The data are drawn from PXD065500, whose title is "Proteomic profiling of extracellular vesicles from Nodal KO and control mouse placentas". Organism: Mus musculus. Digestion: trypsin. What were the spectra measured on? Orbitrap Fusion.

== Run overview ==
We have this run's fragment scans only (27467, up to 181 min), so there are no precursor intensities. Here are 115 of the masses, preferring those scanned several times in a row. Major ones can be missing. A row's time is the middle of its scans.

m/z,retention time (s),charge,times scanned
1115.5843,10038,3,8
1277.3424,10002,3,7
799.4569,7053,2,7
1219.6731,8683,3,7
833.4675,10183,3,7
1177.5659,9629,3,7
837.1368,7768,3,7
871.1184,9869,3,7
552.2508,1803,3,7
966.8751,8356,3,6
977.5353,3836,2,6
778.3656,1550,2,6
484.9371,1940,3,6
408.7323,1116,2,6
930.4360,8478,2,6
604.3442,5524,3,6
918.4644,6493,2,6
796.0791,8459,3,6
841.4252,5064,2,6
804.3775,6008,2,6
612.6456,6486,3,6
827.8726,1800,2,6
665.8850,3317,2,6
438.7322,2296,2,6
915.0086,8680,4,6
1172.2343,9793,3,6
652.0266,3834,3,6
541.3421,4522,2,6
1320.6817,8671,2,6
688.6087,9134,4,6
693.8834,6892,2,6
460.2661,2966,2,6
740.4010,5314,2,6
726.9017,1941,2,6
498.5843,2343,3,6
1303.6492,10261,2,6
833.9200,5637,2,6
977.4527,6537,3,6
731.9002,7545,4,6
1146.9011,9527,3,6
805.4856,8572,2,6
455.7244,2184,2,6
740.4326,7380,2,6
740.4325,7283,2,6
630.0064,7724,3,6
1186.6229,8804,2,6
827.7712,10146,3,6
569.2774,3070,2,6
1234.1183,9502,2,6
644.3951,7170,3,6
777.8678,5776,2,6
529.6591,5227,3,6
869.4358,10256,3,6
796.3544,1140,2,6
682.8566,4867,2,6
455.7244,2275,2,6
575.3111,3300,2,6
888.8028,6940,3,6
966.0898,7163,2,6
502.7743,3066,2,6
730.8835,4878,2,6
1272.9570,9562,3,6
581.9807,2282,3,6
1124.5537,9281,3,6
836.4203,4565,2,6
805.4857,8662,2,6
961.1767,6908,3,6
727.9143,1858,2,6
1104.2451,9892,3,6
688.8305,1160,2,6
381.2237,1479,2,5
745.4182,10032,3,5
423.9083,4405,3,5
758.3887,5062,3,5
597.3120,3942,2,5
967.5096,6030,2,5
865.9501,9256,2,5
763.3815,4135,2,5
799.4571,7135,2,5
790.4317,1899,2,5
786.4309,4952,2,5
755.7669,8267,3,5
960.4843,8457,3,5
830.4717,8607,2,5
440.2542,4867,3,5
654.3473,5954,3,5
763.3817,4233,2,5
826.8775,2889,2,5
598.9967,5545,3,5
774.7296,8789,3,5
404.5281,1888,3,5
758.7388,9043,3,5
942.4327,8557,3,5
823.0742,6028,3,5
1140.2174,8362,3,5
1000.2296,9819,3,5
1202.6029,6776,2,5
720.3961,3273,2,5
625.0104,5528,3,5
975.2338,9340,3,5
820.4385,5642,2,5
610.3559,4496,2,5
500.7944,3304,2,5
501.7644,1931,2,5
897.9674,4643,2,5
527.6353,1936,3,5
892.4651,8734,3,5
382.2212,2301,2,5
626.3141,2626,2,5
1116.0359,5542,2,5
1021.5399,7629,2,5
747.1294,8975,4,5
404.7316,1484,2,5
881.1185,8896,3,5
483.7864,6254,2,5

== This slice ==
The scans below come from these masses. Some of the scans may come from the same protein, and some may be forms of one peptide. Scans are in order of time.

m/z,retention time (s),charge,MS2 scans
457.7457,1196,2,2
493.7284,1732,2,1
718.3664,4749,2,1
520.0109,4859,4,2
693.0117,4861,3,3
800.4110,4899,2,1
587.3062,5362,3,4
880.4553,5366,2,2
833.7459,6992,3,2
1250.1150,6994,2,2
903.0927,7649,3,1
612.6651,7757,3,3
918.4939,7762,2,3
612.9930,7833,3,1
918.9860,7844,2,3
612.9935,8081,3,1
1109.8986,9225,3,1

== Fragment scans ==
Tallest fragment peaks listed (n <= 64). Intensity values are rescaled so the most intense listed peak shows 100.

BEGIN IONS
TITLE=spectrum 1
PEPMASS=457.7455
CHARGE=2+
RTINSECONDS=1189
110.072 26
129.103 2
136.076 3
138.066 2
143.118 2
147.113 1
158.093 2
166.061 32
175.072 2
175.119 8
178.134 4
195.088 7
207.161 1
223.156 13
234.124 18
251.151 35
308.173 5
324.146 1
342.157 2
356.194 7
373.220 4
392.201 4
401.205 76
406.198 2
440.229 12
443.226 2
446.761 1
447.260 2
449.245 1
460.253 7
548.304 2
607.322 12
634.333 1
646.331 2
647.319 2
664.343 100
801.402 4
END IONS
Sequence: IHGFSPTR (prob. 0.99)
Source protein: Alpha-1B-glycoprotein (A1bg, Q19LI2)
Fragment assignments: 110.072 imm(H); 158.093 y1-NH3; 175.119 y1; 195.088 internal HG; 223.156 a2; 251.151 b2; 308.173 b3; 342.157 internal HGF; 356.194 y3-NH3; 373.220 y3; 392.201 y7-H2O 2+; 401.205 y7 2+; 443.226 y4-NH3; 460.253 y4; 607.322 y5; 646.331 y6-H2O; 647.319 y6-NH3; 664.343 y6; 801.402 y7

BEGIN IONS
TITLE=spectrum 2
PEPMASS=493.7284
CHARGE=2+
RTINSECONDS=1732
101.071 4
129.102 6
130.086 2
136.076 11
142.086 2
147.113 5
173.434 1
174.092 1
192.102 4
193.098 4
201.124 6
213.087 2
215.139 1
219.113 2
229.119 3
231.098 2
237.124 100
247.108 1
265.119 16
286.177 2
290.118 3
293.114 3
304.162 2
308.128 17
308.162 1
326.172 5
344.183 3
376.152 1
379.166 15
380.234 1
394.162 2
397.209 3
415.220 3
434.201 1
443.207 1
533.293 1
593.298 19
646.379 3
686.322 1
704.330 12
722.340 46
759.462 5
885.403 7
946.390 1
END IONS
Sequence: TYETLAC[+58.0055]K (prob. 0.90)
Source protein: Alpha-1B-glycoprotein (A1bg, Q19LI2)
Fragment assignments: 129.102 y1-H2O; 130.086 y1-NH3; 136.076 imm(Y); 147.113 y1; 213.087 internal ET-H2O; 215.139 internal TL; 231.098 internal ET; 237.124 a2; 247.108 b2-H2O; 265.119 b2; 286.177 internal TLA; 290.118 y2-H2O; 293.114 internal YE; 308.128 y2; 326.172 internal ETL-H2O; 344.183 internal ETL; 376.152 b3-H2O; 379.166 y3; 394.162 b3; 415.220 internal ETLA; 434.201 y7-H2O 2+; 443.207 y7 2+; 593.298 y5; 704.330 y6-H2O; 722.340 y6; 885.403 y7

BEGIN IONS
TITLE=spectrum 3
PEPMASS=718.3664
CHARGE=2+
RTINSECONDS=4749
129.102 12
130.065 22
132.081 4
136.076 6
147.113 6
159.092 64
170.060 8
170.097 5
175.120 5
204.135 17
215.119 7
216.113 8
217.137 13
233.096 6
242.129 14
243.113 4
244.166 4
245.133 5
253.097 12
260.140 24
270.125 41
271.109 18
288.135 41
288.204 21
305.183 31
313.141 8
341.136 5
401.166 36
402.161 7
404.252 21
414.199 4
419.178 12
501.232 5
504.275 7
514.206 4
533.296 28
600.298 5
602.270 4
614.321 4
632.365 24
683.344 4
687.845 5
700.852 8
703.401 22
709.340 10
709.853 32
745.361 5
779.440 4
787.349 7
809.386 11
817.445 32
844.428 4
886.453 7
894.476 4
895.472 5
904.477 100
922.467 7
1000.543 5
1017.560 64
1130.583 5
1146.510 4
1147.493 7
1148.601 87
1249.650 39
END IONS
Sequence: WTMLSNAVEVTGK (prob. 0.99)
Source protein: Alpha-1B-glycoprotein (A1bg, Q19LI2)
Fragment assignments: 129.102 y1-H2O; 147.113 y1; 159.092 imm(W); 204.135 y2; 217.137 internal ML-CO; 233.096 internal TM; 245.133 internal ML; 260.140 a2; 270.125 b2-H2O; 288.135 b2; 305.183 y3; 401.166 b3-H2O; 404.252 y4; 414.199 internal NAVE; 419.178 b3; 533.296 y5; 632.365 y6; 703.401 y7; 709.853 precursor-NH3 2+; 787.349 b7-NH3; 817.445 y8; 904.477 y9; 1000.543 y10-NH3; 1017.560 y10; 1130.583 y11-H2O; 1148.601 y11; 1249.650 y12

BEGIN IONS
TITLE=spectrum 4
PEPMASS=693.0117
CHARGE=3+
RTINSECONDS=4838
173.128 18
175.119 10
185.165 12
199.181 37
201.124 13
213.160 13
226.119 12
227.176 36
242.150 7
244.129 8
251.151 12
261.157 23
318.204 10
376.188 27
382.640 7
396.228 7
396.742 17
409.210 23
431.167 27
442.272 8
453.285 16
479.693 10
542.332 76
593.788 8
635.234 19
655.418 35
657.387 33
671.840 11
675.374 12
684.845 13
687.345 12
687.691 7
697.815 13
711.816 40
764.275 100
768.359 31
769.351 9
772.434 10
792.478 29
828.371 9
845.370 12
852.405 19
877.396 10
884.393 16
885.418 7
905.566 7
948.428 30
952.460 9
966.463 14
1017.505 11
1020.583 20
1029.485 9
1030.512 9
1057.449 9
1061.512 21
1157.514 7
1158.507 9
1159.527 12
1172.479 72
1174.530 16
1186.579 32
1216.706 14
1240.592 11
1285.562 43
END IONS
Sequence: C[+58.0055]RC[+58.0055]GVEPPVDIHLPALNK (prob. 0.90)
Source protein: Alpha-1B-glycoprotein (A1bg, Q19LI2)
Fragment assignments: 244.129 y2-NH3; 251.151 internal IH; 261.157 y2; 382.640 b6 2+; 396.228 internal PALN; 396.742 y7 2+; 409.210 internal PPVD; 431.167 b7 2+; 453.285 y8 2+; 479.693 b8 2+; 542.332 y5; 635.234 b5; 655.418 y6; 657.387 y12 2+; 687.345 precursor-NH3 3+; 687.691 precursor-NH3 3+ isotope; 711.816 b12 2+; 764.275 b6; 768.359 b13 2+; 792.478 y7; 852.405 b15 2+; 905.566 y8; 1020.583 y9; 1057.449 b9; 1172.479 b10; 1216.706 y11; 1285.562 b11

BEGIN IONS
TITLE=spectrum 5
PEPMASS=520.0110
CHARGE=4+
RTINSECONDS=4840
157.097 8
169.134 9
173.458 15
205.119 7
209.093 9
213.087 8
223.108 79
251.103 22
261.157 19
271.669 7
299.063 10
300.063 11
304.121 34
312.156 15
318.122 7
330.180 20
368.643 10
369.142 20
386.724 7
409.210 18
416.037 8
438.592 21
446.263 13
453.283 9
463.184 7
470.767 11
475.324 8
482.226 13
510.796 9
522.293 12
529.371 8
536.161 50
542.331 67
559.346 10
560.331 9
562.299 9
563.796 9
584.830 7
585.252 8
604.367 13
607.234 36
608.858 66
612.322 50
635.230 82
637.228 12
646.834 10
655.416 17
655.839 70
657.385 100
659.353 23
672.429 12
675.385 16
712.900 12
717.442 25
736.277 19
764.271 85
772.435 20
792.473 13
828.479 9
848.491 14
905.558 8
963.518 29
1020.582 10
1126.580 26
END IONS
The same neutral mass as scan 4, at another charge and at about the same time. Recurring here: that scan's y2, y5, y6, y7, y8, y8 2+, y9 and y12 2+.
Sequence: C[+58.0055]RC[+58.0055]GVEPPVDIHLPALNK (prob. 0.90)
Source protein: Alpha-1B-glycoprotein (A1bg, Q19LI2)
Fragment assignments: 157.097 internal GV; 261.157 y2; 271.669 y5 2+; 312.156 internal PVD; 318.122 b2; 409.210 internal PPVD; 438.592 y12 3+; 453.283 y8 2+; 510.796 y9 2+; 522.293 internal PPVDI; 536.161 b4; 542.331 y5; 560.331 y10 2+; 562.299 internal PVDIH; 607.234 a5; 608.858 y11 2+; 635.230 b5; 655.416 y6; 657.385 y12 2+; 659.353 internal PPVDIH; 675.385 internal PVDIHL; 712.900 y13-H2O 2+; 736.277 a6; 764.271 b6; 792.473 y7; 905.558 y8; 1020.582 y9
Another precursor seems to contribute: SYSPYDMLESIKK [z=3] - 251.103 b2; 475.324 y4; 604.367 y5; 848.491 y7; 963.518 y8; 1126.580 y9

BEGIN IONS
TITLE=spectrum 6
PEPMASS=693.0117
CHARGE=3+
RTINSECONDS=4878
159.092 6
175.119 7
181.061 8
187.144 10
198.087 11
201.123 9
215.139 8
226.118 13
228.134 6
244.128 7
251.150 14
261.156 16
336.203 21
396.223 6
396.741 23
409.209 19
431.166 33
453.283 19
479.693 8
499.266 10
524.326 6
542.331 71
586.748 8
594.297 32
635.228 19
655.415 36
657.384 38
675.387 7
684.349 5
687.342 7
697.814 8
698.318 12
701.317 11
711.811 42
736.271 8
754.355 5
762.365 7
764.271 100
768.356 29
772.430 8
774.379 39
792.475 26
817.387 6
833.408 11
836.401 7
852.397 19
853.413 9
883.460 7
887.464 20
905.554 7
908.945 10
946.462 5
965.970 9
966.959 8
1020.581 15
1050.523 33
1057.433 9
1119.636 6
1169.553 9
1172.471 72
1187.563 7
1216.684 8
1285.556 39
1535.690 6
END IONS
The same precursor as scan 4. The peaks in common include that scan's y5, y6, y7, y7 2+, y8, y8 2+, y9 and y12 2+.
Sequence: C[+58.0055]RC[+58.0055]GVEPPVDIHLPALNK (prob. 0.90)
Source protein: Alpha-1B-glycoprotein (A1bg, Q19LI2)
Fragment assignments: 228.134 internal LN; 244.128 y2-NH3; 251.150 internal IH; 261.156 y2; 396.223 internal PALN; 396.741 y7 2+; 409.209 internal PPVD; 431.166 b7 2+; 453.283 y8 2+; 479.693 b8 2+; 542.331 y5; 635.228 b5; 655.415 y6; 657.384 y12 2+; 675.387 internal PVDIHL; 687.342 precursor-NH3 3+; 711.811 b12 2+; 736.271 a6; 764.271 b6; 768.356 b13 2+; 792.475 y7; 852.397 b15 2+; 905.554 y8; 908.945 b16 2+; 965.970 b17 2+; 1020.581 y9; 1172.471 b10; 1285.556 b11; 1535.690 b13

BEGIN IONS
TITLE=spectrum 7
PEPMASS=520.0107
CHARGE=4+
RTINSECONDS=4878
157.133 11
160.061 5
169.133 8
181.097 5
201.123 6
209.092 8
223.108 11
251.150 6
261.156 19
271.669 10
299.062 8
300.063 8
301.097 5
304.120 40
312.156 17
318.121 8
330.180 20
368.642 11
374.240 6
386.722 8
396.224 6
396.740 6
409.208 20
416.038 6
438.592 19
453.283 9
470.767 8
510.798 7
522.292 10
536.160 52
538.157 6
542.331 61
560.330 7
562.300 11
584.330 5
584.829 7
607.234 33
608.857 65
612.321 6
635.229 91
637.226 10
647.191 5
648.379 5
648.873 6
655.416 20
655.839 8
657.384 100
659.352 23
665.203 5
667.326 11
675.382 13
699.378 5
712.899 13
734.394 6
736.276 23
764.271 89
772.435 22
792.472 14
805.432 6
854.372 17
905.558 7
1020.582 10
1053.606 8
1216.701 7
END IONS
The same neutral mass as scan 4, in a different charge state. Recurring here: scan 4's y6, y7, y7 2+, y8, y8 2+, y9, y11 and y12 2+.
Sequence: C[+58.0055]RC[+58.0055]GVEPPVDIHLPALNK (prob. 0.90)
Source protein: Alpha-1B-glycoprotein (A1bg, Q19LI2)
Fragment assignments: 251.150 internal IH; 261.156 y2; 271.669 y5 2+; 301.097 b2-NH3; 312.156 internal PVD; 318.121 b2; 374.240 y3; 396.224 internal PALN; 396.740 y7 2+; 409.208 internal PPVD; 438.592 y12 3+; 453.283 y8 2+; 510.798 y9 2+; 522.292 internal PPVDI; 536.160 b4; 542.331 y5; 560.330 y10 2+; 562.300 internal PVDIH; 607.234 a5; 608.857 y11 2+; 635.229 b5; 648.379 y12-H2O 2+; 648.873 y12-NH3 2+; 655.416 y6; 657.384 y12 2+; 659.352 internal PPVDIH; 675.382 internal PVDIHL; 712.899 y13-H2O 2+; 736.276 a6; 764.271 b6; 792.472 y7; 905.558 y8; 1020.582 y9; 1216.701 y11

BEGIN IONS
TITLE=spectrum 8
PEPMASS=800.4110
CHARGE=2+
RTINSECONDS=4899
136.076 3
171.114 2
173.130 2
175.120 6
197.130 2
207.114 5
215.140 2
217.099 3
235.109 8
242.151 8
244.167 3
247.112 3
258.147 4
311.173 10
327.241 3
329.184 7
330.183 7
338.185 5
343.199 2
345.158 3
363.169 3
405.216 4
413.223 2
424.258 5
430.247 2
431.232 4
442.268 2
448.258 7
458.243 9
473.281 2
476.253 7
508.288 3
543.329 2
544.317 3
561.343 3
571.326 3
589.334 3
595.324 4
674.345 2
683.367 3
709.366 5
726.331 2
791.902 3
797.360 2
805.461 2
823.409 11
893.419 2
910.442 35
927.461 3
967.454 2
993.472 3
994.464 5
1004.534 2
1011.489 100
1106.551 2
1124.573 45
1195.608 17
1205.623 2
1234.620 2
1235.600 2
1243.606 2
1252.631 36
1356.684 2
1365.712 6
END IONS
Sequence: FSLGAITSNNSGIYR (prob. 0.99)
Source protein: Alpha-1B-glycoprotein (A1bg, Q19LI2)
Fragment assignments: 136.076 imm(Y); 171.114 internal LG; 175.120 y1; 197.130 internal IT-H2O; 207.114 a2; 215.140 internal IT; 217.099 b2-H2O; 235.109 b2; 242.151 internal LGA; 258.147 internal SLG; 329.184 internal SLGA; 330.183 b3-H2O; 338.185 y2; 343.199 internal GAIT; 405.216 b4; 448.258 a5; 458.243 b5-H2O; 476.253 b5; 508.288 y4; 561.343 a6; 571.326 b6-H2O; 589.334 b6; 595.324 y5; 683.367 y13 2+; 709.366 y6; 791.902 precursor-NH3 2+; 823.409 y7; 893.419 y8-NH3; 910.442 y8; 993.472 y9-H2O; 994.464 y9-NH3; 1011.489 y9; 1106.551 y10-H2O; 1124.573 y10; 1195.608 y11; 1234.620 y12-H2O; 1235.600 y12-NH3; 1252.631 y12; 1365.712 y13

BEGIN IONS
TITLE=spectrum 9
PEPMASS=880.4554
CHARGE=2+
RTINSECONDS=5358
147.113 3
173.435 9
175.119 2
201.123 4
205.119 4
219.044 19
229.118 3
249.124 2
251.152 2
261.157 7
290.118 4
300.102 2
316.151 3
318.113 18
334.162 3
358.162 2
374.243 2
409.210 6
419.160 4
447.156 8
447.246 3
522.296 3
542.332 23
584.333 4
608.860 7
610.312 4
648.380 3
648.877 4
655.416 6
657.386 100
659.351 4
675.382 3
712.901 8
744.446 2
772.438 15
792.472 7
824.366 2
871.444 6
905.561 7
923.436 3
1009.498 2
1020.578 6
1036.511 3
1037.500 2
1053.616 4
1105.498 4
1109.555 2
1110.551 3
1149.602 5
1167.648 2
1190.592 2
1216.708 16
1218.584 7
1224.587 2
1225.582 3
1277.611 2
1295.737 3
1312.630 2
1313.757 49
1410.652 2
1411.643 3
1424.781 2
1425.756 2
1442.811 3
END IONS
Compared with scan 4, this peptide measures about 317.12 Da lighter. Shared peaks include that scan's y2, y5, y6, y7, y8, y9, y11 and y12 2+. Moved by the same mass: that scan's b5 to 318.113 (b3 here), b6 to 447.156 (b4 here).
Sequence: C[+58.0055]GVEPPVDIHLPALNK (prob. 0.90)
Source protein: Alpha-1B-glycoprotein (A1bg, Q19LI2)
Fragment assignments: 147.113 y1; 201.123 internal VE-CO; 219.044 b2; 229.118 internal VE; 251.152 internal IH; 261.157 y2; 290.118 a3; 300.102 b3-H2O; 318.113 b3; 374.243 y3; 409.210 internal PPVD; 419.160 a4; 447.156 b4; 522.296 internal PPVDI; 542.332 y5; 608.860 y11 2+; 648.380 y12-H2O 2+; 648.877 y12-NH3 2+; 655.416 y6; 657.386 y12 2+; 659.351 internal PPVDIH; 675.382 internal PVDIHL; 712.901 y13-H2O 2+; 792.472 y7; 871.444 precursor-H2O 2+; 905.561 y8; 1020.578 y9; 1105.498 b10; 1190.592 a11; 1216.708 y11; 1218.584 b11; 1295.737 y12-H2O; 1313.757 y12; 1424.781 y13-H2O; 1442.811 y13

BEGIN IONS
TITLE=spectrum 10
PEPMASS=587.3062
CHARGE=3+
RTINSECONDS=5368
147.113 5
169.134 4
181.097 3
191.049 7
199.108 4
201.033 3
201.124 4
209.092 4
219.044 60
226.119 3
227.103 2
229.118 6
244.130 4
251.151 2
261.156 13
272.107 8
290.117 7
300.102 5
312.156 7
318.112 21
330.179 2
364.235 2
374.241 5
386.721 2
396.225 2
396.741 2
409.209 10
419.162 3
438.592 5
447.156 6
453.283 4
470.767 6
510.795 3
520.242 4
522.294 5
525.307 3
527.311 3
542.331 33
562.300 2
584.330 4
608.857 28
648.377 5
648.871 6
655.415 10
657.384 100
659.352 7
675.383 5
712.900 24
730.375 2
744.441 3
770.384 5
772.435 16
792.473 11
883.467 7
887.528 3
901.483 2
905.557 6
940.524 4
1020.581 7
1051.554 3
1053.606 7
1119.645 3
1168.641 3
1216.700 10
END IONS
Same neutral mass as scan 9, in a different charge state and at about the same time. The peaks in common include scan 9's y5, y6, y7, y8, y9, y11, y11 2+ and y12 2+.
Sequence: C[+58.0055]GVEPPVDIHLPALNK (prob. 0.90)
Source protein: Alpha-1B-glycoprotein (A1bg, Q19LI2)
Fragment assignments: 147.113 y1; 191.049 a2; 199.108 internal EP-CO; 201.033 b2-H2O; 201.124 internal VE-CO; 209.092 internal EP-H2O; 219.044 b2; 227.103 internal EP; 229.118 internal VE; 244.130 y2-NH3; 251.151 internal IH; 261.156 y2; 290.117 a3; 300.102 b3-H2O; 312.156 internal PVD; 318.112 b3; 364.235 internal IHL; 374.241 y3; 396.225 internal PALN; 396.741 y7 2+; 409.209 internal PPVD; 419.162 a4; 447.156 b4; 453.283 y8 2+; 510.795 y9 2+; 522.294 internal PPVDI; 525.307 y5-NH3; 542.331 y5; 562.300 internal PVDIH; 608.857 y11 2+; 648.377 y12-H2O 2+; 648.871 y12-NH3 2+; 655.415 y6; 657.384 y12 2+; 659.352 internal PPVDIH; 675.383 internal PVDIHL; 712.900 y13-H2O 2+; 792.473 y7; 905.557 y8; 1020.581 y9; 1119.645 y10; 1216.700 y11

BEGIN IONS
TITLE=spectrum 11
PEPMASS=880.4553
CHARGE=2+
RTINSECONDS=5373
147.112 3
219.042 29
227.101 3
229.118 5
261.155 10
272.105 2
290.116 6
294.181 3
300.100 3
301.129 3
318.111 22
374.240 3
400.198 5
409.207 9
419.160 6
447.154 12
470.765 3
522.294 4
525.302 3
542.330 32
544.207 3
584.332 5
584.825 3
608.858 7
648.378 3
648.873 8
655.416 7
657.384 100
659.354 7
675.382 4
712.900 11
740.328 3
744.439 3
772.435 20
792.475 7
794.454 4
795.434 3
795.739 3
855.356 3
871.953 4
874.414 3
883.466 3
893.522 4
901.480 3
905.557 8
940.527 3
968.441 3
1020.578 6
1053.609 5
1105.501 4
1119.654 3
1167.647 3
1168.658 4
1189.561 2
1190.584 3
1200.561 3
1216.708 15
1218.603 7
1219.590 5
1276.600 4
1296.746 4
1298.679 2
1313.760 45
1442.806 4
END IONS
The same precursor as scan 9 and at about the same time. Recurring here: that scan's y7, y8, y9, y11, y11 2+, y12, y12 2+ and y13.
Sequence: C[+58.0055]GVEPPVDIHLPALNK (prob. 0.90)
Source protein: Alpha-1B-glycoprotein (A1bg, Q19LI2)
Fragment assignments: 147.112 y1; 219.042 b2; 227.101 internal EP; 229.118 internal VE; 261.155 y2; 290.116 a3; 294.181 internal PPV; 300.100 b3-H2O; 318.111 b3; 374.240 y3; 409.207 internal PPVD; 419.160 a4; 447.154 b4; 522.294 internal PPVDI; 525.302 y5-NH3; 542.330 y5; 544.207 b5; 608.858 y11 2+; 648.378 y12-H2O 2+; 648.873 y12-NH3 2+; 655.416 y6; 657.384 y12 2+; 659.354 internal PPVDIH; 675.382 internal PVDIHL; 712.900 y13-H2O 2+; 740.328 b7; 792.475 y7; 855.356 b8; 871.953 precursor-NH3 2+; 905.557 y8; 968.441 b9; 1020.578 y9; 1105.501 b10; 1119.654 y10; 1200.561 b11-H2O; 1216.708 y11; 1296.746 y12-NH3; 1313.760 y12; 1442.806 y13

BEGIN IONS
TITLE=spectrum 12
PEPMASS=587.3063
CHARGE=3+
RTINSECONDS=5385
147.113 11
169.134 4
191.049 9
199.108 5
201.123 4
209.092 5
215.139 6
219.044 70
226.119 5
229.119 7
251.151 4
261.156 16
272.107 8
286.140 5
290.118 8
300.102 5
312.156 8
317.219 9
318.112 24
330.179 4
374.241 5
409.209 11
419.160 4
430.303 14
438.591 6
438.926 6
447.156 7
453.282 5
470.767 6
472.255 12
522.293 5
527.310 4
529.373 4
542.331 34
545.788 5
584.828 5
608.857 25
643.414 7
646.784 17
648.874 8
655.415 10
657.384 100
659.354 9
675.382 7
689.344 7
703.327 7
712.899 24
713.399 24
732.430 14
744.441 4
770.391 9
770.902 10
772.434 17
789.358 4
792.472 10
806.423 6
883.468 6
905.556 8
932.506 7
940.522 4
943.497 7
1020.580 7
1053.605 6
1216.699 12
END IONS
Same precursor as scan 10 and at about the same time. The peaks in common include scan 10's y6, y7, y8, y8 2+, y9, y11, y11 2+ and y12 2+.
Sequence: C[+58.0055]GVEPPVDIHLPALNK (prob. 0.90)
Source protein: Alpha-1B-glycoprotein (A1bg, Q19LI2)
Fragment assignments: 147.113 y1; 191.049 a2; 201.123 internal VE-CO; 219.044 b2; 229.119 internal VE; 251.151 internal IH; 261.156 y2; 286.140 internal GVE; 290.118 a3; 300.102 b3-H2O; 312.156 internal PVD; 318.112 b3; 374.241 y3; 409.209 internal PPVD; 419.160 a4; 447.156 b4; 453.282 y8 2+; 522.293 internal PPVDI; 542.331 y5; 608.857 y11 2+; 648.874 y12-NH3 2+; 655.415 y6; 657.384 y12 2+; 659.354 internal PPVDIH; 675.382 internal PVDIHL; 712.899 y13-H2O 2+; 713.399 y13-H2O 2+ isotope; 792.472 y7; 905.556 y8; 1020.580 y9; 1216.699 y11

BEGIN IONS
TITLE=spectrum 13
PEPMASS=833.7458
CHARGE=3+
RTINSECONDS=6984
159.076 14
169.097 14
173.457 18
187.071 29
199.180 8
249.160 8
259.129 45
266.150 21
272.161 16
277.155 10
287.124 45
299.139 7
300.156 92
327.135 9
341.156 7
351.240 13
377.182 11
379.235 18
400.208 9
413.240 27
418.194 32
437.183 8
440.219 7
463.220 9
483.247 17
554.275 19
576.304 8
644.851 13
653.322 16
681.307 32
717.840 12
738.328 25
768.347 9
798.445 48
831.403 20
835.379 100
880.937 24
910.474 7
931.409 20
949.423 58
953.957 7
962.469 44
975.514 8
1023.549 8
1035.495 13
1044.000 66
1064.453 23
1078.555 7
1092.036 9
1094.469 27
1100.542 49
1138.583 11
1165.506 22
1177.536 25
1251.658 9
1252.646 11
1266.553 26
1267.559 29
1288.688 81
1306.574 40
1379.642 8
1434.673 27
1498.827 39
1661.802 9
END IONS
Sequence: DAILYYVNLKELDNPGPFTC[+58.0055]R (prob. 0.90)
Source protein: Alpha-1B-glycoprotein (A1bg, Q19LI2)
Fragment assignments: 159.076 a2; 187.071 b2; 249.160 internal LY-CO; 272.161 a3; 277.155 internal LY; 299.139 internal YY-CO; 300.156 b3; 327.135 internal YY; 341.156 y5 2+; 377.182 internal YVN; 413.240 b4; 418.194 y7 2+; 437.183 y3; 440.219 internal LYY; 576.304 b5; 681.307 y5; 717.840 y12 2+; 738.328 y6; 831.403 y14 2+; 835.379 y7; 880.937 y15 2+; 931.409 y8-H2O; 949.423 y8; 953.957 y16-NH3 2+; 962.469 y16 2+; 1035.495 y17-NH3 2+; 1044.000 y17 2+; 1064.453 y9; 1092.036 y18-NH3 2+; 1100.542 y18 2+; 1177.536 y10; 1306.574 y11; 1434.673 y12; 1661.802 y14

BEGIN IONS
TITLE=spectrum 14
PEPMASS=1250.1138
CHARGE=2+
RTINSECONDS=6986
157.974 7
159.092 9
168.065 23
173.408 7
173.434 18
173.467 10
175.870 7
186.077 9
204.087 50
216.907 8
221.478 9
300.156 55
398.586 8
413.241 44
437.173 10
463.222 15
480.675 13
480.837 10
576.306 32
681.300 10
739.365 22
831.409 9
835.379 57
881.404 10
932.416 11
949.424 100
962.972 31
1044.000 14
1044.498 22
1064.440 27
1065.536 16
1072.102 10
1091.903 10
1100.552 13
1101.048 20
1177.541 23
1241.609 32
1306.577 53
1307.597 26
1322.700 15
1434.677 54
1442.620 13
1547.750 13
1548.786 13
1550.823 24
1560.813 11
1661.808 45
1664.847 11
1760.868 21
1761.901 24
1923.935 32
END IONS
Same neutral mass as scan 13, in a different charge state and at about the same time. Shared peaks include scan 13's y9, y10, y11, y12, y14, y14 2+, y17 2+ and y18 2+.
Sequence: DAILYYVNLKELDNPGPFTC[+58.0055]R (prob. 0.90)
Source protein: Alpha-1B-glycoprotein (A1bg, Q19LI2)
Fragment assignments: 300.156 b3; 413.241 b4; 437.173 y3; 576.306 b5; 681.300 y5; 739.365 b6; 831.409 y14 2+; 835.379 y7; 932.416 y8-NH3; 949.424 y8; 1044.000 y17 2+; 1044.498 y17 2+ isotope; 1064.440 y9; 1100.552 y18 2+; 1101.048 y18 2+ isotope; 1177.541 y10; 1241.609 precursor-NH3 2+; 1306.577 y11; 1307.597 y11 isotope; 1322.700 b11; 1434.677 y12; 1547.750 y13; 1550.823 b13; 1661.808 y14; 1664.847 b14; 1760.868 y15; 1761.901 b15; 1923.935 y16

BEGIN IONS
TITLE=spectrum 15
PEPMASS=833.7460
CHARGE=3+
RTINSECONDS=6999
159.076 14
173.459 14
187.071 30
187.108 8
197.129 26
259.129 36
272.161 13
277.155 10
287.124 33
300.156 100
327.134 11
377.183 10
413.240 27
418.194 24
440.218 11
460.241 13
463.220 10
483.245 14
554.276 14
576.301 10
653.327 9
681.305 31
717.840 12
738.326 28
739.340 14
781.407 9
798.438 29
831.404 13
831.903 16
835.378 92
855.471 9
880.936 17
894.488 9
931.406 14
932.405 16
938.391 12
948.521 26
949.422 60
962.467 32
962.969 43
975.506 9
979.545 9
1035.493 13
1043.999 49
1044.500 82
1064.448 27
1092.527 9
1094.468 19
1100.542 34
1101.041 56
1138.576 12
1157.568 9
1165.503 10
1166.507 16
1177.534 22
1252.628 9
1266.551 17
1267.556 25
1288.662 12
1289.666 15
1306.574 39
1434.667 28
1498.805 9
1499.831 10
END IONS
The same precursor as scan 13 and at about the same time. The peaks in common include scan 13's y11, y12, y12 2+, y14 2+, y15 2+, y16 2+, y17 2+ and y18 2+.
Sequence: DAILYYVNLKELDNPGPFTC[+58.0055]R (prob. 0.90)
Source protein: Alpha-1B-glycoprotein (A1bg, Q19LI2)
Fragment assignments: 159.076 a2; 187.071 b2; 272.161 a3; 277.155 internal LY; 300.156 b3; 327.134 internal YY; 377.183 internal YVN; 413.240 b4; 418.194 y7 2+; 440.218 internal LYY; 576.301 b5; 681.305 y5; 717.840 y12 2+; 738.326 y6; 739.340 y6 isotope; 831.404 y14 2+; 831.903 y14 2+ isotope; 835.378 y7; 880.936 y15 2+; 931.406 y8-H2O; 932.405 y8-H2O isotope; 949.422 y8; 962.467 y16 2+; 962.969 y16 2+ isotope; 1035.493 y17-NH3 2+; 1043.999 y17 2+; 1044.500 y17 2+ isotope; 1064.448 y9; 1100.542 y18 2+; 1101.041 y18 2+ isotope; 1177.534 y10; 1306.574 y11; 1434.667 y12

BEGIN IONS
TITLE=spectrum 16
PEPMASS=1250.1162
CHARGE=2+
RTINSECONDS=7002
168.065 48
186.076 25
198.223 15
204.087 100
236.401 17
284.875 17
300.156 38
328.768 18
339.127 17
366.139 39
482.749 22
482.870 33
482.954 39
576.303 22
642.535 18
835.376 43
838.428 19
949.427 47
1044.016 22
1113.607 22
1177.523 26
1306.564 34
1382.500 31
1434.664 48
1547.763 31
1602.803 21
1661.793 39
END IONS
The same neutral mass as scan 15, in a different charge state and at about the same time. Shared peaks include scan 15's b3, b5, y7, y8, y10, y11, y12 and y17 2+.
Sequence: DAILYYVNLKELDNPGPFTC[+58.0055]R (prob. 0.90)
Source protein: Alpha-1B-glycoprotein (A1bg, Q19LI2)
Fragment assignments: 300.156 b3; 576.303 b5; 835.376 y7; 838.428 b7; 949.427 y8; 1044.016 y17 2+; 1177.523 y10; 1306.564 y11; 1434.664 y12; 1547.763 y13; 1661.793 y14

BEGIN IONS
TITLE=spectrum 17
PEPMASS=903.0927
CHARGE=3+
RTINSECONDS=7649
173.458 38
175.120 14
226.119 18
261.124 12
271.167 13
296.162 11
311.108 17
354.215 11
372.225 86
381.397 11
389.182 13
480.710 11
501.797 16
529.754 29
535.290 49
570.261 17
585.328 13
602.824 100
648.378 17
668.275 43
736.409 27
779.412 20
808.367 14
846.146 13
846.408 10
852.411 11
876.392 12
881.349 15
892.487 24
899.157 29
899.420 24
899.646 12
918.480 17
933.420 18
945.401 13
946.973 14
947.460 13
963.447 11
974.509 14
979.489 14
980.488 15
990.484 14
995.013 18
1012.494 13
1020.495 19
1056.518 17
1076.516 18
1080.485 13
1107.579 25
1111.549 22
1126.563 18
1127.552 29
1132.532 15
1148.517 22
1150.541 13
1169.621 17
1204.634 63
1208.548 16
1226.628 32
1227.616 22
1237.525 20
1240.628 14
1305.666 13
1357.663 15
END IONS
Sequence: M[+15.9949]YASQAPPTLC[+58.0055]LMGNYLMIYPQK (prob. 0.90)
Source protein: Alpha-1B-glycoprotein (A1bg, Q19LI2)
Fragment assignments: 296.162 internal PPT; 311.108 b2; 354.215 y3-H2O; 372.225 y3; 389.182 internal YPQ; 535.290 y4; 570.261 internal PPTLC[+58.0055]; 648.378 y5; 668.275 b6; 779.412 y6; 892.487 y7; 899.420 b9-CH4SO; 945.401 b9-H2O; 963.447 b9; 1020.495 y17 2+; 1076.516 b10; 1111.549 y19-NH3 2+; 1169.621 y9; 1226.628 y10; 1227.616 y10 isotope; 1237.525 b11; 1357.663 y11

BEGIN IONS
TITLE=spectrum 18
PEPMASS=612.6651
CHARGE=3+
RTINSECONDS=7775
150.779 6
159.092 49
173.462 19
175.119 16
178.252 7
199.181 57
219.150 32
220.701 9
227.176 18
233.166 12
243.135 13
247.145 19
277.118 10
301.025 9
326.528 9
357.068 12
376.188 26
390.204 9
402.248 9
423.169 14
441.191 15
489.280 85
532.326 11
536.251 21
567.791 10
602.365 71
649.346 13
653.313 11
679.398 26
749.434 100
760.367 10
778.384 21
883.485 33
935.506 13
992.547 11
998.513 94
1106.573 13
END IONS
Sequence: VFELIQNGWFLSQVR (prob. 0.99)
Source protein: Alpha-1B-glycoprotein (A1bg, Q19LI2)
Fragment assignments: 159.092 imm(W); 175.119 y1; 199.181 internal LI-CO; 219.150 a2; 227.176 internal LI; 243.135 internal EL; 247.145 b2; 277.118 internal FE; 376.188 b3; 390.204 internal FEL; 402.248 y3; 489.280 b4; 602.365 b5; 749.434 y6; 883.485 b8-H2O; 935.506 y7; 992.547 y8; 1106.573 y9

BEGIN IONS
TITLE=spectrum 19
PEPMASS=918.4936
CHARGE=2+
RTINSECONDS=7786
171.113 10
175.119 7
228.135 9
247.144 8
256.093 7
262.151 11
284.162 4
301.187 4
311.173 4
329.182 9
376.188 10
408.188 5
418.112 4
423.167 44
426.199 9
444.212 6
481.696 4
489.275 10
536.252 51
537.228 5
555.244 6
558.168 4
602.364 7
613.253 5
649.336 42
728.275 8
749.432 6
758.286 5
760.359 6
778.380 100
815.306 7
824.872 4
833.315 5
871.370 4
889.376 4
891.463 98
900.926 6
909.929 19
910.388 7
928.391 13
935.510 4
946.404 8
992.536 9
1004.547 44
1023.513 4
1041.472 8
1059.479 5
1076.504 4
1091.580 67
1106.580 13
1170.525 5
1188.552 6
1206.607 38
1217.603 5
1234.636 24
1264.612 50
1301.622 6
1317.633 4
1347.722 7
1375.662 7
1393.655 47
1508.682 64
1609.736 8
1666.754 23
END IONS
Same neutral mass as scan 18, at another charge and at about the same time. Shared peaks include scan 18's b3, b4, b5, y1, y6, y7, y8 and y9.
Sequence: VFELIQNGWFLSQVR (prob. 0.90)
Source protein: Alpha-1B-glycoprotein (A1bg, Q19LI2)
Fragment assignments: 175.119 y1; 247.144 b2; 376.188 b3; 489.275 b4; 602.364 b5; 749.432 y6; 935.510 y7; 992.536 y8; 1106.580 y9; 1217.603 b10-NH3; 1234.636 b10; 1347.722 b11

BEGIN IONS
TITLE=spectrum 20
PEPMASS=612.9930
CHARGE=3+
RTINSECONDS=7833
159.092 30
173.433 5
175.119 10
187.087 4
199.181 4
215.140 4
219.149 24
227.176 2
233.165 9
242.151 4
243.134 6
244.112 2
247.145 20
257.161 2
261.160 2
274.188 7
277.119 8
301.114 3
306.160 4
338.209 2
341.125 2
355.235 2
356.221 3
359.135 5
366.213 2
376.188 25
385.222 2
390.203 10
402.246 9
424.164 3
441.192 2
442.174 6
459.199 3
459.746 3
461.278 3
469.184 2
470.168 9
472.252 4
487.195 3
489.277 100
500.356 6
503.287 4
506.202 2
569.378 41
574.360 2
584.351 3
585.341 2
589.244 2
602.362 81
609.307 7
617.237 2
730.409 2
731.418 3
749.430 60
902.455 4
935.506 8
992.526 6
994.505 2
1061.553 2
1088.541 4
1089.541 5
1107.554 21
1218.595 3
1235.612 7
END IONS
Against scan 18, the neutral mass is about 0.98 Da heavier. The peaks in common include scan 18's b3, b4, b5, y1, y3, y6, y7 and y8. Shifted by that mass: that scan's y9 to 1107.554.
Sequence: VFELIQN[Deamidated]GWFLSQVR (prob. 0.99)
Source protein: Alpha-1B-glycoprotein (A1bg, Q19LI2)
Fragment assignments: 159.092 imm(W); 175.119 y1; 199.181 internal LI-CO; 215.140 internal EL-CO; 219.149 a2; 227.176 internal LI; 233.165 internal FL-CO; 242.151 internal IQ; 243.134 internal EL; 244.112 internal GW; 247.145 b2; 257.161 y2-NH3; 261.160 internal FL; 274.188 y2; 277.119 internal FE; 301.114 internal QN[Deamidated]G; 338.209 internal ELI-H2O; 355.235 internal LIQ; 356.221 internal ELI; 359.135 internal N[Deamidated]GW; 366.213 y6-H2O 2+; 376.188 b3; 385.222 y3-NH3; 390.203 internal FEL; 402.246 y3; 459.746 y7-NH3 2+; 461.278 a4; 472.252 y4-NH3; 487.195 internal QN[Deamidated]GW; 489.277 b4; 503.287 internal FELI; 506.202 internal N[Deamidated]GWF; 574.360 a5; 584.351 b5-H2O; 585.341 y5-NH3; 602.362 b5; 609.307 y10-H2O 2+; 730.409 b6; 749.430 y6; 902.455 b8; 935.506 y7; 992.526 y8; 1088.541 b9; 1089.541 y9-H2O; 1107.554 y9; 1218.595 b10-NH3; 1235.612 b10

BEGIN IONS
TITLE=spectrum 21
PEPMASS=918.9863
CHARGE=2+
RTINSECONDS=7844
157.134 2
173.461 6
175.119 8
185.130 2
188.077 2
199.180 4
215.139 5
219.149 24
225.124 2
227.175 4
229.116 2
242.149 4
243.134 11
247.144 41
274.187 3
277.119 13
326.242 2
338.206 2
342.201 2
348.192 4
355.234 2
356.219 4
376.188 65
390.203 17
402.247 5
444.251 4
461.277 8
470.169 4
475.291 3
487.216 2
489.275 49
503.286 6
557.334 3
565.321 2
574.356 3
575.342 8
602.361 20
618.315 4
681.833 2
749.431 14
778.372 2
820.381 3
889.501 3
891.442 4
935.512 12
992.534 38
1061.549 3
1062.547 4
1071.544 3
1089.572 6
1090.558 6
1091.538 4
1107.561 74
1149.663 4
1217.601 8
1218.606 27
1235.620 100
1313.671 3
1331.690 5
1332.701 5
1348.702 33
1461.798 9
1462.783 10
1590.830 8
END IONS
The same neutral mass as scan 20, in a different charge state and at about the same time. Recurring here: that scan's b10, y1, y2, y3, y6, y7, y8 and y9.
Sequence: VFELIQN[Deamidated]GWFLSQVR (prob. 0.99)
Source protein: Alpha-1B-glycoprotein (A1bg, Q19LI2)
Fragment assignments: 175.119 y1; 199.180 internal LI-CO; 215.139 internal EL-CO; 219.149 a2; 225.124 internal EL-H2O; 227.175 internal LI; 242.149 internal IQ; 243.134 internal EL; 247.144 b2; 274.187 y2; 277.119 internal FE; 338.206 internal ELI-H2O; 348.192 a3; 355.234 internal LIQ; 356.219 internal ELI; 376.188 b3; 390.203 internal FEL; 402.247 y3; 461.277 a4; 489.275 b4; 503.286 internal FELI; 574.356 a5; 602.361 b5; 618.315 y10 2+; 749.431 y6; 935.512 y7; 992.534 y8; 1107.561 y9; 1217.601 b10-H2O; 1235.620 b10; 1348.702 b11; 1461.798 y12; 1462.783 y12 isotope; 1590.830 y13

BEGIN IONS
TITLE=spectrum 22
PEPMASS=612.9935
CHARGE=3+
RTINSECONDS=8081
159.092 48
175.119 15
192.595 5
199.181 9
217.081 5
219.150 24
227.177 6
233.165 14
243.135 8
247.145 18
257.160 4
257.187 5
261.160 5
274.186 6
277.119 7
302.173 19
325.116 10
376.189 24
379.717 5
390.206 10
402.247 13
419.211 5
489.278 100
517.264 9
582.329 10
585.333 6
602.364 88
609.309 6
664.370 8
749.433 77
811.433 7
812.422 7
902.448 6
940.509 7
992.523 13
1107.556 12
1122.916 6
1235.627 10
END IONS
Sequence: VFELIQN[Deamidated]GWFLSQVR (prob. 0.40) / another sequence or form (prob. 0.60)
Source protein: Alpha-1B-glycoprotein (A1bg, Q19LI2), if the peptide is right
Fragment assignments: 159.092 imm(W); 175.119 y1; 199.181 internal LI-CO; 219.150 a2; 227.177 internal LI; 233.165 internal FL-CO; 243.135 internal EL; 247.145 b2; 257.160 y2-NH3; 261.160 internal FL; 274.186 y2; 277.119 internal FE; 376.189 b3; 390.206 internal FEL; 402.247 y3; 489.278 b4; 585.333 y5-NH3; 602.364 b5; 609.309 y10-H2O 2+; 749.433 y6; 902.448 b8; 992.523 y8; 1107.556 y9; 1235.627 b10

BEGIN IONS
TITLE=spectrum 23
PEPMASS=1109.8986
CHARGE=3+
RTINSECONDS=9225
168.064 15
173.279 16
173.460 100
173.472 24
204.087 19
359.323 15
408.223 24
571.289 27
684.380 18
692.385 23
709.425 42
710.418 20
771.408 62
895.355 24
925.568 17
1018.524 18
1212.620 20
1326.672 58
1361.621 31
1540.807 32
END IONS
Sequence: LPASLNLPSYSGC[+58.0055]LELATLNNDVISLYNFK (prob. 0.90)
Source protein: Laminin subunit alpha-4 (Lama4, P97927)
Fragment assignments: 408.223 y3; 571.289 y4; 684.380 y5; 692.385 b7-NH3; 709.425 b7; 710.418 b7 isotope; 771.408 y6; 1212.620 y10; 1326.672 y11; 1361.621 b13; 1540.807 y13

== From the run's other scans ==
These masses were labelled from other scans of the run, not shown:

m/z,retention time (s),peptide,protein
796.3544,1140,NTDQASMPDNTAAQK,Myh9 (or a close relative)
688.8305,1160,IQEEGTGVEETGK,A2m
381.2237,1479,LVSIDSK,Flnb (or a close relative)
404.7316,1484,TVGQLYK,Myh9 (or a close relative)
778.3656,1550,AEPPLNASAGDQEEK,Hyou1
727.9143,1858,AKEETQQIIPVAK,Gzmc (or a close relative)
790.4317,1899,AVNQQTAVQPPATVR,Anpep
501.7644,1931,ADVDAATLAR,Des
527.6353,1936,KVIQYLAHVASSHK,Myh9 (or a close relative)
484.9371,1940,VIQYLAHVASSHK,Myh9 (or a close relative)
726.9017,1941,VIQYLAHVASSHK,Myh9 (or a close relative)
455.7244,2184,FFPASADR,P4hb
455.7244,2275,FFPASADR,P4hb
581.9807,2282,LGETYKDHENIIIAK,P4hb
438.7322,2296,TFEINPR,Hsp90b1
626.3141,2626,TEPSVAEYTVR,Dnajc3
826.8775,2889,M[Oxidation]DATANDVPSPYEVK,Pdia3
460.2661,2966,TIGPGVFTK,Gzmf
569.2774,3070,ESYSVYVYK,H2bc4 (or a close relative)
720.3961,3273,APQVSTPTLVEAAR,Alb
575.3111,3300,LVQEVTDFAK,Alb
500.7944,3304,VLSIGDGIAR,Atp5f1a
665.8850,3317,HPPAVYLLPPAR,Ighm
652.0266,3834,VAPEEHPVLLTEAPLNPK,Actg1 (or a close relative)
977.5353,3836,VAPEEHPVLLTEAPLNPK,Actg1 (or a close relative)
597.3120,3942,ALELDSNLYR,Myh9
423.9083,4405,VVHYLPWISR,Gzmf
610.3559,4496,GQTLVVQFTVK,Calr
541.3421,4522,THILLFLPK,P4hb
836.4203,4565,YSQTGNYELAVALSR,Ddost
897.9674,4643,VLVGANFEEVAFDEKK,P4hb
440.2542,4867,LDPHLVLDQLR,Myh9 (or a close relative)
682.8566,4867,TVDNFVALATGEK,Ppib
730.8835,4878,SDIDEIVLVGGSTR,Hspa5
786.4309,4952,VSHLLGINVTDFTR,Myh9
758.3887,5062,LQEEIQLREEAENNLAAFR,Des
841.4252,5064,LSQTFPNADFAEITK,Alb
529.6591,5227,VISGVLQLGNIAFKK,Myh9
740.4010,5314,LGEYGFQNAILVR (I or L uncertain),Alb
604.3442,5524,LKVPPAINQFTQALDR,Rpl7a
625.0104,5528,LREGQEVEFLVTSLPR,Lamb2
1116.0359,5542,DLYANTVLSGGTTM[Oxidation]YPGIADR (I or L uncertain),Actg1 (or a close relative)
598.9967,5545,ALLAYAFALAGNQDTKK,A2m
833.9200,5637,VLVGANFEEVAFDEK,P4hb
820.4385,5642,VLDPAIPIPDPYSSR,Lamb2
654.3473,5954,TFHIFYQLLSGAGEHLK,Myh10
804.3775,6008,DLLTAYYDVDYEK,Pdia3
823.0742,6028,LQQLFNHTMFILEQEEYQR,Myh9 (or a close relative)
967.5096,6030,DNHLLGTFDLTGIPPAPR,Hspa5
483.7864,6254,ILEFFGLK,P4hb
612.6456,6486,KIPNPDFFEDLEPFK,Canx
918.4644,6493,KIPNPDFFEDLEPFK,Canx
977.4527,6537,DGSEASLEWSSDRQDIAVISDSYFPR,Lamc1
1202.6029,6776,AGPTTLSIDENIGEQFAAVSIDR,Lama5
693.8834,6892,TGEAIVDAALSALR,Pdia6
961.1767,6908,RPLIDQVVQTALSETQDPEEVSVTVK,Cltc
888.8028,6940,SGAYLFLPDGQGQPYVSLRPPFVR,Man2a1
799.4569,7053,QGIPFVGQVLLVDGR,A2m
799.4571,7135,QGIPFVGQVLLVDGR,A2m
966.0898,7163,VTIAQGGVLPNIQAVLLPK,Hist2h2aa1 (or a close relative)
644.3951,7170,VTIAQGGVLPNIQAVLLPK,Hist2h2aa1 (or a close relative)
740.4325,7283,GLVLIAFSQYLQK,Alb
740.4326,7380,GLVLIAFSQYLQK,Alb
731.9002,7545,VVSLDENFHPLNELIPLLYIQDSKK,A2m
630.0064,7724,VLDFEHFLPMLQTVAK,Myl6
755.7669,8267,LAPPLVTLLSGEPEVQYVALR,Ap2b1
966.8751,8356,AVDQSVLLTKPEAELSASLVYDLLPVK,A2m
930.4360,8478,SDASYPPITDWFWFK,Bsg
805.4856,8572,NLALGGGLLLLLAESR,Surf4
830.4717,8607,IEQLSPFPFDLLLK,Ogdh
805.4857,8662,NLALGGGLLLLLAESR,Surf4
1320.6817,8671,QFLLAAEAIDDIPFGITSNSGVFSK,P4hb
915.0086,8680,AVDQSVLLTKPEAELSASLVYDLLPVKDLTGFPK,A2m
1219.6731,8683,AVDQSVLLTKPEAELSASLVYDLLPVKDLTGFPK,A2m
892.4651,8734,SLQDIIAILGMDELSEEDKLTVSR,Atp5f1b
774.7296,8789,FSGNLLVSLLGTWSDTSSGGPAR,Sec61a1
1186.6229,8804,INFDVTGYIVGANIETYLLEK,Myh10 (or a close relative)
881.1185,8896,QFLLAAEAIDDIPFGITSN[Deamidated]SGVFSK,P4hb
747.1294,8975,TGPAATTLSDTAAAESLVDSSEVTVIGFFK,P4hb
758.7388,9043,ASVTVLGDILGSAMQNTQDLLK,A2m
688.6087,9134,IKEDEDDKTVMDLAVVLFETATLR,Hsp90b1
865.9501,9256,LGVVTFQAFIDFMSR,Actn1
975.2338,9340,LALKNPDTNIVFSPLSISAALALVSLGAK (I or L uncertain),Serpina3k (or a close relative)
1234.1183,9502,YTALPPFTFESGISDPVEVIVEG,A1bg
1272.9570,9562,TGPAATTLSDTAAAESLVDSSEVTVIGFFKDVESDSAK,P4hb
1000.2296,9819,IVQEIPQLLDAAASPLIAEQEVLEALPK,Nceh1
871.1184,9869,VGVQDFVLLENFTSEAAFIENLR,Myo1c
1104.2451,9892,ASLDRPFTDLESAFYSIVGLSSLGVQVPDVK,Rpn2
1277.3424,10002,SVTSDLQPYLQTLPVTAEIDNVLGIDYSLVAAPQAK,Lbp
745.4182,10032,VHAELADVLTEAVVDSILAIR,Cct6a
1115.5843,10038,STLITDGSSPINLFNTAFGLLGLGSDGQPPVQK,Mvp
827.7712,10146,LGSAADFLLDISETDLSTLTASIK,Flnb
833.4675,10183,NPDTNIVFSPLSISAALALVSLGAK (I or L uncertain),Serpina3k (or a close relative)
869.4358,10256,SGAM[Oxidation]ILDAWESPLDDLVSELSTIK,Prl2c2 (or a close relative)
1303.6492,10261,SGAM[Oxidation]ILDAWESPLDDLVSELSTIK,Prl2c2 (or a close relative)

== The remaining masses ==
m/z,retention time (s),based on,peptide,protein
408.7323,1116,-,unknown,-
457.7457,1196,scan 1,IHGFSPTR,A1bg
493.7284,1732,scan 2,TYETLAC[+58.0055]K,A1bg
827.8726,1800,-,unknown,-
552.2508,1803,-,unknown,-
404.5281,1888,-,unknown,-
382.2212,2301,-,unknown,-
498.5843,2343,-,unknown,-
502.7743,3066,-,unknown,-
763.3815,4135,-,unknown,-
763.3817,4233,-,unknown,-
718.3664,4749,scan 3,WTMLSNAVEVTGK,A1bg
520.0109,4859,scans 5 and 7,C[+58.0055]RC[+58.0055]GVEPPVDIHLPALNK,A1bg
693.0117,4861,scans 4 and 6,C[+58.0055]RC[+58.0055]GVEPPVDIHLPALNK,A1bg
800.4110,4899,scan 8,FSLGAITSNNSGIYR,A1bg
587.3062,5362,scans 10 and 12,C[+58.0055]GVEPPVDIHLPALNK,A1bg
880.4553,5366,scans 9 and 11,C[+58.0055]GVEPPVDIHLPALNK,A1bg
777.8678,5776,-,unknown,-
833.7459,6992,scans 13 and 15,DAILYYVNLKELDNPGPFTC[+58.0055]R,A1bg
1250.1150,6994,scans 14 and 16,DAILYYVNLKELDNPGPFTC[+58.0055]R,A1bg
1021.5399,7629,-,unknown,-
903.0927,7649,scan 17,M[+15.9949]YASQAPPTLC[+58.0055]LMGNYLMIYPQK,A1bg
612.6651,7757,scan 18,VFELIQNGWFLSQVR,A1bg
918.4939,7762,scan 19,VFELIQNGWFLSQVR,A1bg
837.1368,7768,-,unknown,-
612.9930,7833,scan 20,VFELIQN[Deamidated]GWFLSQVR,A1bg
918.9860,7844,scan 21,VFELIQN[Deamidated]GWFLSQVR,A1bg
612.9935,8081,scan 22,VFELIQN[Deamidated]GWFLSQVR (only a guess),"A1bg, if the peptide is right"
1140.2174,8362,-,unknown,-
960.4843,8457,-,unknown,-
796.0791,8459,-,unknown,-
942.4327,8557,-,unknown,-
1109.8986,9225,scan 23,LPASLNLPSYSGC[+58.0055]LELATLNNDVISLYNFK,Lama4
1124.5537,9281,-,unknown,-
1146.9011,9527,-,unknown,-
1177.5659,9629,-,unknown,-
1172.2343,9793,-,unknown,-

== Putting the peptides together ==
- Scans 1, 2, 3, 4, 5, 6, 7, 8, 9, 10, 11, 12, 13, 14, 15, 16, 17, 18, 19, 20 and 21: 9 peptides of Alpha-1B-glycoprotein (A1bg, Q19LI2). These scans cover residues 57-71, 81-126, 216-246 and 265-293 of its 512 residues. Scan 22 may belong here too.